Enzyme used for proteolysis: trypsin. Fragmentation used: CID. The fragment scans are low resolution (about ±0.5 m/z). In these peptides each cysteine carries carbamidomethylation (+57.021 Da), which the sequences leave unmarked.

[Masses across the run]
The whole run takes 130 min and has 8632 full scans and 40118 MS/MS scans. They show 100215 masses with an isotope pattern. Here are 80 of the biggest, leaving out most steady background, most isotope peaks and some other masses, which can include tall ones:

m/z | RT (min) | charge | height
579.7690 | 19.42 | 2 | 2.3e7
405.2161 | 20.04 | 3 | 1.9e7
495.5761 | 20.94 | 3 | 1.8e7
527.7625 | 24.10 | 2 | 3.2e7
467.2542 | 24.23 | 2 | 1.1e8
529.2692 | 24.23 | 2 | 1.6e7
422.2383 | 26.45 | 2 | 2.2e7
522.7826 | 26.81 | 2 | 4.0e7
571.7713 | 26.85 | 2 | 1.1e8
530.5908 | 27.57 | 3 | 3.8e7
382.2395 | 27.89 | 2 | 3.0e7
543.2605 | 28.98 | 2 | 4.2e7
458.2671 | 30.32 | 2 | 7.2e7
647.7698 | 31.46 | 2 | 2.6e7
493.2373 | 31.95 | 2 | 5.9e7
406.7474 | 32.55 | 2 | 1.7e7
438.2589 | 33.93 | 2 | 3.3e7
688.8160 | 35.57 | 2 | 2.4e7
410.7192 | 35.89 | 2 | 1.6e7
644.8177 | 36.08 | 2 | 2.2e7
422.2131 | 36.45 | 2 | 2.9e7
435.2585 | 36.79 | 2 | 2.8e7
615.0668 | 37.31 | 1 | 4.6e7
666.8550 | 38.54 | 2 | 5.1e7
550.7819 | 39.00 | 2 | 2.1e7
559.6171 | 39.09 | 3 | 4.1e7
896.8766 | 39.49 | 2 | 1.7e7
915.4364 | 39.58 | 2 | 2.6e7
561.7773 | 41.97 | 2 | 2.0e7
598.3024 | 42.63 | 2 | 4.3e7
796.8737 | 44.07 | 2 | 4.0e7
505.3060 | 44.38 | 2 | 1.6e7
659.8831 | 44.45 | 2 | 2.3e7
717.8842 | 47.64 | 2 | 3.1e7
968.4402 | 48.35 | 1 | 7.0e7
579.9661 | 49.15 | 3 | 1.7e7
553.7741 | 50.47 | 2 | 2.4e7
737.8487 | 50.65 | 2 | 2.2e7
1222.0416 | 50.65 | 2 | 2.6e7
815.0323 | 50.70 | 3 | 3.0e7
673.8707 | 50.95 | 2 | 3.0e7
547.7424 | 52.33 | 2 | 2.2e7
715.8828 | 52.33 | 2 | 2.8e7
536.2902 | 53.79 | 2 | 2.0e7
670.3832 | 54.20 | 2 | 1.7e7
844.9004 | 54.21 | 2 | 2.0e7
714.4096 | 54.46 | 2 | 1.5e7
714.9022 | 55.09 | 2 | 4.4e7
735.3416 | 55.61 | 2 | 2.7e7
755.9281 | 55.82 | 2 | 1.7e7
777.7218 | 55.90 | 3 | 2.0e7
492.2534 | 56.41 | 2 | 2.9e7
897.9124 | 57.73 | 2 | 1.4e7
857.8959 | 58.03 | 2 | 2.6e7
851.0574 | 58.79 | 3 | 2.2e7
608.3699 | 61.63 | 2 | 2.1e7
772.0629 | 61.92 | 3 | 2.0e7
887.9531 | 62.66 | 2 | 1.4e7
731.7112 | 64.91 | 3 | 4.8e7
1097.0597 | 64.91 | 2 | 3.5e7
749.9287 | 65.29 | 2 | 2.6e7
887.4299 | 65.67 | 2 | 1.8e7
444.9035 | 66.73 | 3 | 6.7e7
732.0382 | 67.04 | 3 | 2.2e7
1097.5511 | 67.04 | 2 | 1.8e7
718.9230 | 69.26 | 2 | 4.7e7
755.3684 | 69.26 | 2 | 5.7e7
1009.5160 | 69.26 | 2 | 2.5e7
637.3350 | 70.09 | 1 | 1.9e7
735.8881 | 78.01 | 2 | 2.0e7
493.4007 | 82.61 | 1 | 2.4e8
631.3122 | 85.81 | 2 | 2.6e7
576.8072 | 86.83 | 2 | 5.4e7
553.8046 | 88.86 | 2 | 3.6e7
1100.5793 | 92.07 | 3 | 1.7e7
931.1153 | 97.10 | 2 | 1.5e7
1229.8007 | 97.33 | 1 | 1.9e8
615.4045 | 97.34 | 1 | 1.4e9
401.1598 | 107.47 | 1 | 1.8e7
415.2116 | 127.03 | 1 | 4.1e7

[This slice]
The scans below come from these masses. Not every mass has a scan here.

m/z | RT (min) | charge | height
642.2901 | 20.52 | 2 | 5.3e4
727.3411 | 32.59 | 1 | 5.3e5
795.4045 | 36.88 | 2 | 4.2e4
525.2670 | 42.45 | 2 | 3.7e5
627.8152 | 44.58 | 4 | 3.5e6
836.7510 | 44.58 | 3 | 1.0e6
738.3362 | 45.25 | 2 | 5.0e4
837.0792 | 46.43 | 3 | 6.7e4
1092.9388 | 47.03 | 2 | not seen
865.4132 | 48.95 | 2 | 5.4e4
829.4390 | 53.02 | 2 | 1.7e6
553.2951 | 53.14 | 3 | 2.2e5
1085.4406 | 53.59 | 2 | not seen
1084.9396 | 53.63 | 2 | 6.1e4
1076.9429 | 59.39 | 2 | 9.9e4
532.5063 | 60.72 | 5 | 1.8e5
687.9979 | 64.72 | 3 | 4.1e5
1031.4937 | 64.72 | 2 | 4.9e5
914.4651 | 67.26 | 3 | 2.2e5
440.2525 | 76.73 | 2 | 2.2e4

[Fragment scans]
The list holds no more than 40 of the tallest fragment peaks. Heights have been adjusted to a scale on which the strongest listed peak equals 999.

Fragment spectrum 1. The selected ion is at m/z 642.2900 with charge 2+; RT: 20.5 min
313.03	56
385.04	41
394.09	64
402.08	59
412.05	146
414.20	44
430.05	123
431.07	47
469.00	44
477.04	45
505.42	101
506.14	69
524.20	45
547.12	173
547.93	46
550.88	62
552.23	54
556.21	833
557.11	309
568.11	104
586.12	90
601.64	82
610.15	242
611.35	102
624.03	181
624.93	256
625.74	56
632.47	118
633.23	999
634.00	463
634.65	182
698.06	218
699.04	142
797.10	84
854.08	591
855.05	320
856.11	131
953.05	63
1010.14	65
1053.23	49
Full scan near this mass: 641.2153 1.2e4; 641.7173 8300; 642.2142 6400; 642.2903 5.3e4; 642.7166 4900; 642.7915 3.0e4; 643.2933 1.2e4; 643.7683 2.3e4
Peptide call: TATGVGVM[Oxidation]M[Oxidation]NDR (almost certain)
Peak annotations:
b4-H2O: 313.03
a5: 402.08
b5-H2O: 412.05
b5: 430.05
b5 iso1: 431.07
b6-H2O: 469.00
y8(2+): 477.04
y9(2+): 505.42
y10-H2O(2+): 547.12
y10(2+): 556.21
b7-H2O: 568.11
b7: 586.12
parent-H2O(2+): 633.23
y5: 698.06
y6: 797.10
y7: 854.08
y7 iso1: 855.05
y9: 1010.14

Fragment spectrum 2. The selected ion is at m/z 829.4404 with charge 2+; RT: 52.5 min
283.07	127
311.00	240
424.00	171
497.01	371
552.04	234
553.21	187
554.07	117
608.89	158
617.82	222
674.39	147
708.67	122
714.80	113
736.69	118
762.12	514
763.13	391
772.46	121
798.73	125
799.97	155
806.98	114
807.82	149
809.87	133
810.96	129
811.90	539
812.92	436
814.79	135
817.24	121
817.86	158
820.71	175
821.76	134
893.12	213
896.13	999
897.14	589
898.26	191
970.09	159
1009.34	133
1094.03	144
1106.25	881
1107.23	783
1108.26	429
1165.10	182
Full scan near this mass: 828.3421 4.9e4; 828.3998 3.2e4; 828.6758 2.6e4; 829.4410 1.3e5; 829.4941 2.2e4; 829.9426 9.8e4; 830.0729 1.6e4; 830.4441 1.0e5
Peptide call: FYLQPLPPQEAAQR (highly likely)
Peak annotations:
a2: 283.07
b2: 311.00
b3: 424.00
b4: 552.04
y11(2+): 617.82
y12(2+): 674.39
b6: 762.12
y8: 896.13
y8 iso1: 897.14
y9: 1009.34
y10: 1106.25
y10 iso1: 1107.23

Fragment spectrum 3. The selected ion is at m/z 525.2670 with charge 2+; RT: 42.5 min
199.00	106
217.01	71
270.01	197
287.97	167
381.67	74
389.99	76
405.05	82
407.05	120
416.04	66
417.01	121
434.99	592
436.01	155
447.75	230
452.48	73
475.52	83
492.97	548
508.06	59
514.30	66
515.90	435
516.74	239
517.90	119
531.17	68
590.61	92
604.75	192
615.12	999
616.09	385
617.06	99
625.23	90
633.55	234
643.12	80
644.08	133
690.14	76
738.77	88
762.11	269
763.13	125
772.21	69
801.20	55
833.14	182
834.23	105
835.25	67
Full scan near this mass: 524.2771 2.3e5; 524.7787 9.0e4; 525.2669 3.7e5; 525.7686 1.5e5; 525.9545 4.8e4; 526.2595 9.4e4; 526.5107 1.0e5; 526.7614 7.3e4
Peptide call: DTAFPLTER (highly likely)
Peak annotations:
b2-H2O: 199.00
b2: 217.01
b3-H2O: 270.01
b3: 287.97
y6(2+): 381.67
y3: 405.05
b4-H2O or y7(2+): 417.01
b4: 434.99
b4 iso1: 436.01
parent-H2O(2+): 515.90
y5: 615.12
y5 iso1: 616.09
y6: 762.11
y6 iso1: 763.13
y7: 833.14
y7 iso1: 834.23

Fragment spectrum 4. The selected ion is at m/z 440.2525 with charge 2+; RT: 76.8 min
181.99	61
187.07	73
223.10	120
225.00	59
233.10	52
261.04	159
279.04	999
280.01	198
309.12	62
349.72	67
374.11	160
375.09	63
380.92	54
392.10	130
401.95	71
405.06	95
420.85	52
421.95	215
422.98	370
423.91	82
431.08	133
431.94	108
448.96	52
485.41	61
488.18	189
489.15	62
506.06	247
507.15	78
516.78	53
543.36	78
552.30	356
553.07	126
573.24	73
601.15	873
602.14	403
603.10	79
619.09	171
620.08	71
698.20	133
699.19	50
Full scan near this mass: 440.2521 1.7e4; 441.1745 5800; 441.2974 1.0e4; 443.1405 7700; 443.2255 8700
Peptide call: LFIGGLPY (about even); or IFIGGLPY (about even)
Peak annotations for the first candidate:
y1: 181.99
a2: 233.10
b2: 261.04
y2: 279.04
b3: 374.11
y3: 392.10
b5: 488.18
b5 iso1: 489.15
y5: 506.06
y5 iso1: 507.15
a6: 573.24
b6: 601.15
b6 iso1: 602.14
y6: 619.09
y6 iso1: 620.08
b7: 698.20
b7 iso1: 699.19

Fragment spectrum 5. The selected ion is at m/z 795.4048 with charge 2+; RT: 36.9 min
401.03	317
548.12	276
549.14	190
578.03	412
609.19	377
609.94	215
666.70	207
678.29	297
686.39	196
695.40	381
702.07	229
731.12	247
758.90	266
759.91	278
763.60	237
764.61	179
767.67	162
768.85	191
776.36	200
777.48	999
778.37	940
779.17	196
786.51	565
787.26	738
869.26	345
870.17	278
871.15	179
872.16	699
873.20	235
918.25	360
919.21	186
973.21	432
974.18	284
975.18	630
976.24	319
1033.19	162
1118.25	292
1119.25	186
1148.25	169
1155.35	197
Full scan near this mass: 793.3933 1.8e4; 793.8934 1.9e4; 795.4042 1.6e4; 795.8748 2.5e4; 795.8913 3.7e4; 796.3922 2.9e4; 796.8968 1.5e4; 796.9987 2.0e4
Peptide call: TVQIDGSTEQIEAAK (about even)
Peak annotations:
y13(2+): 695.40
parent-H2O(2+): 786.51
parent-NH3(2+): 787.26

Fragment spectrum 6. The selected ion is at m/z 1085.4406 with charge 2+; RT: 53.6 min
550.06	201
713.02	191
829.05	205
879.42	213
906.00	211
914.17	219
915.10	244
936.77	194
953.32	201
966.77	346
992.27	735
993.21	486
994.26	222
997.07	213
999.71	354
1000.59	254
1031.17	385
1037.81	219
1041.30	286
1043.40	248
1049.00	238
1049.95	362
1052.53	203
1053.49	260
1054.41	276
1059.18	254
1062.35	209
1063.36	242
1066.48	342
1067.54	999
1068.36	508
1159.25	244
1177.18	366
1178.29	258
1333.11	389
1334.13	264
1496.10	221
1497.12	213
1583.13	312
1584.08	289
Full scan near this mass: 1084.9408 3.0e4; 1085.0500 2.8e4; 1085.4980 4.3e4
Peptide call: GIGDGSVSYGMDDSDDIYM[Oxidation]R as its M+1 isotope (less likely); or GIGDGSVSYGM[Oxidation]DDSDDIYMR as its M+1 isotope (less likely)
Peak annotations for the first candidate:
y5: 713.02
y7: 915.10
y18(2+): 999.71
y11: 1333.11
y11 iso1: 1334.13
y12: 1496.10
y12 iso1: 1497.12
y13: 1583.13
y13 iso1: 1584.08

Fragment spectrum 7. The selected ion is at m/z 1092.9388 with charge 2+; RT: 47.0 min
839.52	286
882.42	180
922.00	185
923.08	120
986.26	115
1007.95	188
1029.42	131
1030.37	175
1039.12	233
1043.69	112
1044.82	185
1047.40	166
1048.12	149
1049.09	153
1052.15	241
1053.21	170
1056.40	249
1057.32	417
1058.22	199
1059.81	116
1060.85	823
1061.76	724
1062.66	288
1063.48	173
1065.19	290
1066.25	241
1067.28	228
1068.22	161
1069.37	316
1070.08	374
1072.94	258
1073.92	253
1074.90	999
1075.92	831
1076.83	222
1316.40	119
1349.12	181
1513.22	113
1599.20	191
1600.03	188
Peptide call: GIGDGSVSYGM[Oxidation]DDSDDIYM[Oxidation]R (highly likely)
Peak annotations:
y18(2+): 1007.95
y8: 1030.37
y11: 1349.12
y13: 1599.20
y13 iso1: 1600.03

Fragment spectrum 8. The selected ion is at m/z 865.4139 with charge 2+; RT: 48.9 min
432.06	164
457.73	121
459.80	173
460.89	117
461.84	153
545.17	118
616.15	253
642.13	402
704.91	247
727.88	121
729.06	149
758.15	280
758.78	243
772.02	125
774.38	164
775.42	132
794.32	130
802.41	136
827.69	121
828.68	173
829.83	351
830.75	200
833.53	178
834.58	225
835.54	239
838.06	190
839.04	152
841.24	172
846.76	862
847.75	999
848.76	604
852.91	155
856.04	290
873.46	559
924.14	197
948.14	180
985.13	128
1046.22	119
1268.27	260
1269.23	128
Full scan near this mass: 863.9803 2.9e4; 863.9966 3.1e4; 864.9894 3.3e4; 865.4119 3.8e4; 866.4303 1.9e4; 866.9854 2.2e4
Peptide call: DVCSPENQALALDAAR (highly likely)
Peak annotations:
y4: 432.06
b4: 461.84
y5: 545.17
y6: 616.15
y7: 729.06
y14(2+): 758.15
b7: 802.41
y12: 1268.27
y12 iso1: 1269.23

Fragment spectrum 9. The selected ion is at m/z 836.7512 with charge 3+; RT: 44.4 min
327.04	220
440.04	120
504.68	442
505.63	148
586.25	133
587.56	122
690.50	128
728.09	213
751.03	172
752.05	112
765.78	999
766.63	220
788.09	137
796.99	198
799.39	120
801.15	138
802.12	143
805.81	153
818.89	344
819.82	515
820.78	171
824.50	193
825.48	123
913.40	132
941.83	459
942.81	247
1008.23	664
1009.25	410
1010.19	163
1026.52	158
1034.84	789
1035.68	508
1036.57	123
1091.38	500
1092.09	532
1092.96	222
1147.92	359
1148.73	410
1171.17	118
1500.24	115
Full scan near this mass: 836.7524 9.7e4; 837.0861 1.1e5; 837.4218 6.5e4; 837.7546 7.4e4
Peptide call: NVIIWGNHSSTQYPDVNHATVR (highly likely)
Peak annotations:
b3: 327.04
b4: 440.04
y9(2+): 504.68
y10(2+): 586.25
y18(3+): 690.50
y19(3+): 728.09
b13(2+): 751.03
y20(3+): 765.78
y14(2+): 788.09
b7: 796.99
b14(2+): 799.39
y16(2+): 913.40
y17(2+): 941.83
y9: 1008.23
y9 iso1: 1009.25
y18(2+): 1034.84
y19(2+): 1091.38
y20(2+): 1147.92
y10: 1171.17

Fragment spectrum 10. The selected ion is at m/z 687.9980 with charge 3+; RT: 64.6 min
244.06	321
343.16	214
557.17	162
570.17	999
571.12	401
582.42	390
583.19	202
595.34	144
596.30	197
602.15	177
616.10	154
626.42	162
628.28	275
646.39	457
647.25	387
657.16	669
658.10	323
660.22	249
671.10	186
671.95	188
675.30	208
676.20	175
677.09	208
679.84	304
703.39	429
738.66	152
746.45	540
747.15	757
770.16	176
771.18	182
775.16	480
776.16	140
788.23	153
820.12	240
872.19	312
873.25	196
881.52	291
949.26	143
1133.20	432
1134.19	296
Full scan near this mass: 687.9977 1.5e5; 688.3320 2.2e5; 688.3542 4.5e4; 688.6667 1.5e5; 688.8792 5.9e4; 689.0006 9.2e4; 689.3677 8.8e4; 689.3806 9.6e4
Peptide call: NWWEGAQYQELSPVQAR (almost certain)
Peak annotations:
y5: 570.17
y5 iso1: 571.12
b9(2+): 582.42
y10(2+): 596.30
b4: 616.10
b10(2+): 646.39
y6: 657.16
y6 iso1: 658.10
y11(2+): 660.22
b11(2+): 703.39
b12(2+): 747.15
y7: 770.16
y14(2+): 788.23
b7: 872.19
b7 iso1: 873.25
y15(2+): 881.52

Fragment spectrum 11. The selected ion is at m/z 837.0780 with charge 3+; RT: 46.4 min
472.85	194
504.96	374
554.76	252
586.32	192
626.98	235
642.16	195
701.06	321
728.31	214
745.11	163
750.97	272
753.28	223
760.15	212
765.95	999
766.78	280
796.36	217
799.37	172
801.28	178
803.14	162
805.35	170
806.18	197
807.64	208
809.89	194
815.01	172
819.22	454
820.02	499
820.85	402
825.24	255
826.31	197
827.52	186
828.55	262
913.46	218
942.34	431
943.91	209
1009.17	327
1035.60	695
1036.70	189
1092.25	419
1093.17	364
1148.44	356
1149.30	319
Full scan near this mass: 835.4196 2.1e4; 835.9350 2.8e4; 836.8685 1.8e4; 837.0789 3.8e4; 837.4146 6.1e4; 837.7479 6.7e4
Peptide call: NVIIWGN[Deamidated]HSSTQYPDVNHATVR (less likely); or NVIIWGNHSSTQ[Deamidated]YPDVNHATVR (less likely); or NVIIWGNHSSTQYPDVN[Deamidated]HATVR (less likely)
Peak annotations for the first candidate:
y9(2+): 504.96
y10(2+): 586.32
y12(2+): 701.06
y7: 796.36
y17(2+): 942.34
y18(2+): 1035.60
y19(2+): 1092.25
y20(2+): 1148.44

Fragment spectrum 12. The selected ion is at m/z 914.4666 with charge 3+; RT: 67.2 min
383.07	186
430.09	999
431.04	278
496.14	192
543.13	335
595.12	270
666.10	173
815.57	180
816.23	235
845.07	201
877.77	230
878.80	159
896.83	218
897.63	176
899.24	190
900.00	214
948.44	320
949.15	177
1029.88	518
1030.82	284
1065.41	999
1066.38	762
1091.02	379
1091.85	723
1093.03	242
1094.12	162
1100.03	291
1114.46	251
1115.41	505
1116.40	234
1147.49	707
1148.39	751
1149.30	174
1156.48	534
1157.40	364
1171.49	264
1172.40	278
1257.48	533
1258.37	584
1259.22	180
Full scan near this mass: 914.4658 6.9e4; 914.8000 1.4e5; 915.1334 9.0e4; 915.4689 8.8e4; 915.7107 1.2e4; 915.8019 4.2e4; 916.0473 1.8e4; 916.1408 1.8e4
Peptide call: QVGDLVAYAGHPLGSYAEEQILPADK (highly likely)
Peak annotations:
b4-NH3: 383.07
y4: 430.09
y4 iso1: 431.04
b5-NH3: 496.14
y5: 543.13
y15(2+): 816.23
y18(2+): 948.44
y19(2+): 1029.88
y20(2+): 1065.41
b21-H2O(2+): 1091.02
b21(2+): 1100.03
y21(2+): 1115.41
b22(2+): 1156.48
y22(2+): 1171.49
y24(2+): 1257.48

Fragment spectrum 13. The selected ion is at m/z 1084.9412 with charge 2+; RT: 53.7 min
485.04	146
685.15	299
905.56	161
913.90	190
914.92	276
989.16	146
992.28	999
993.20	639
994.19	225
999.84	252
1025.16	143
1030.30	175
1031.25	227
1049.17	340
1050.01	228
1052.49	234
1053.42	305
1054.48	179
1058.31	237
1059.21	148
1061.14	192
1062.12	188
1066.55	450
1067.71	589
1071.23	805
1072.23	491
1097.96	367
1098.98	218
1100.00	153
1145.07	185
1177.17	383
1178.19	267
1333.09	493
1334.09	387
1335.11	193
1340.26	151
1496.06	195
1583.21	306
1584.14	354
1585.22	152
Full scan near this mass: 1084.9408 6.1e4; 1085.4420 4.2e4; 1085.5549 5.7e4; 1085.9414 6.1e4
Compared with scan 7, this peptide measures about 16.00 Da lighter. Recurring here: scan 7's y8. Shifted by that mass, divided by the ion's charge: scan 7's y11 to 1333.09, y13 to 1583.21, y18(2+) to 999.84.
Peptide call: GIGDGSVSYGMDDSDDIYM[Oxidation]R (highly likely)
Peak annotations:
y3: 485.04
y16(2+): 913.90
y7: 914.92
y18(2+): 999.84
y8: 1030.30
y9: 1145.07
y11: 1333.09
y11 iso1: 1334.09
y13: 1583.21
y13 iso1: 1584.14

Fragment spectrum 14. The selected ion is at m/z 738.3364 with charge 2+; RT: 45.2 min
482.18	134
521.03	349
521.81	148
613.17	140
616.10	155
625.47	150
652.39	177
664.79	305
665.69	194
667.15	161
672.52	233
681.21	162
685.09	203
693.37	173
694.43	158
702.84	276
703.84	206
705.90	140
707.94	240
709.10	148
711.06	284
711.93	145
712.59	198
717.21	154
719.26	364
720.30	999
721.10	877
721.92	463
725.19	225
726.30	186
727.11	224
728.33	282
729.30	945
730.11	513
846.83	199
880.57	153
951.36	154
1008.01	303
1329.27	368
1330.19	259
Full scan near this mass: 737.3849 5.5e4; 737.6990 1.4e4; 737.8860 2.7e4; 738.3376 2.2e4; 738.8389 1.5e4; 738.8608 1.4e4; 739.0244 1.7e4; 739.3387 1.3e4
Peptide call: no reliable match

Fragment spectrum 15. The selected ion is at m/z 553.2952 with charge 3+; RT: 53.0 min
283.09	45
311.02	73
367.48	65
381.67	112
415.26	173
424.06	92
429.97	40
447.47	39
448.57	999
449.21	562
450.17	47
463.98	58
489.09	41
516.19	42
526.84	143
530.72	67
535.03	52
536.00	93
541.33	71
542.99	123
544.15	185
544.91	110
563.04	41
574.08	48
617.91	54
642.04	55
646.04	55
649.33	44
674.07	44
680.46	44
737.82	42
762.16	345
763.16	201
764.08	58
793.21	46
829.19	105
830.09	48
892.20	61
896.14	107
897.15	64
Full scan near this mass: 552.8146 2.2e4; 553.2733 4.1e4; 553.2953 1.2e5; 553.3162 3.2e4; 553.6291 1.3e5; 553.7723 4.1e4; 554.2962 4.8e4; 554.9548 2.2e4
The same neutral mass as scan 2, in a different charge state and at about the same time. The peaks in common include scan 2's b2, b3, b6, y8 and y11(2+).
Peptide call: FYLQPLPPQEAAQR (highly likely)
Peak annotations:
a2: 283.09
b2: 311.02
b6(2+): 381.67
b3: 424.06
y8(2+): 448.57
b9(2+): 542.99
y5: 574.08
y11(2+): 617.91
b5: 649.33
b6: 762.16
b6 iso1: 763.16
y8: 896.14
y8 iso1: 897.15

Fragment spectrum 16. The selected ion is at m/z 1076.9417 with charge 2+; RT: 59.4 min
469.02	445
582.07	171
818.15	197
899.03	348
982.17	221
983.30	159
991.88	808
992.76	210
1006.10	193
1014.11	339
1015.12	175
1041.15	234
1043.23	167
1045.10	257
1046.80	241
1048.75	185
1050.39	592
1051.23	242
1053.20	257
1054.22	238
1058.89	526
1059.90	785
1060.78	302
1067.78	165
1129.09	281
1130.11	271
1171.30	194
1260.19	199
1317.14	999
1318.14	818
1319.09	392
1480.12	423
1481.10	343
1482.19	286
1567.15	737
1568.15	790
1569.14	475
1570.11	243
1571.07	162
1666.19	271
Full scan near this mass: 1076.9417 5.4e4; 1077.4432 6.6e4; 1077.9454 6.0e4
Against scan 13, this peptide measures about 16.00 Da lighter. Moved by the same mass: scan 13's y3 to 469.02, y7 to 899.03, y8 to 1014.11, y9 to 1129.09, y11 to 1317.14.
Peptide call: GIGDGSVSYGMDDSDDIYMR (almost certain)
Peak annotations:
y3: 469.02
y4: 582.07
b9-H2O: 818.15
y7: 899.03
y18(2+): 991.88
b11-H2O: 1006.10
y8: 1014.11
y8 iso1: 1015.12
parent-H2O(2+): 1067.78
y9: 1129.09
y10: 1260.19
y11: 1317.14
y11 iso1: 1318.14
y12: 1480.12
y12 iso1: 1481.10
y13: 1567.15
y13 iso1: 1568.15
y14 or b17-H2O: 1666.19

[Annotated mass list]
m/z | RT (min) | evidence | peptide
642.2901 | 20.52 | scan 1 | TATGVGVM[Oxidation]M[Oxidation]NDR
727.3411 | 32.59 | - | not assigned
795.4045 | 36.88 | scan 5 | TVQIDGSTEQIEAAK (uncertain)
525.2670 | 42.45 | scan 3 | DTAFPLTER
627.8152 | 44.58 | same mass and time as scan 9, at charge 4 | NVIIWGNHSSTQYPDVNHATVR
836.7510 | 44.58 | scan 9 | NVIIWGNHSSTQYPDVNHATVR
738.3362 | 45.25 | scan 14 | not assigned
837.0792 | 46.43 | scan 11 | NVIIWGN[Deamidated]HSSTQYPDVNHATVR (site uncertain)
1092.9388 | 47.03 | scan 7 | GIGDGSVSYGM[Oxidation]DDSDDIYM[Oxidation]R
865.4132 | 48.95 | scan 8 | DVCSPENQALALDAAR
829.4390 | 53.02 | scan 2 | FYLQPLPPQEAAQR
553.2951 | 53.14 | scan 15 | FYLQPLPPQEAAQR
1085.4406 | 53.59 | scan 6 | GIGDGSVSYGMDDSDDIYM[Oxidation]R as its M+1 isotope (only a guess)
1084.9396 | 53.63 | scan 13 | GIGDGSVSYGMDDSDDIYM[Oxidation]R
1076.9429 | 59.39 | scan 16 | GIGDGSVSYGMDDSDDIYMR
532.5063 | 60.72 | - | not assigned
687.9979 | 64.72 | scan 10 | NWWEGAQYQELSPVQAR
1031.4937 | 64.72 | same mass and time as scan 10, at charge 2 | NWWEGAQYQELSPVQAR
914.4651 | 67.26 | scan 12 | QVGDLVAYAGHPLGSYAEEQILPADK
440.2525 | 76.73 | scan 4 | LFIGGLPY (I or L uncertain)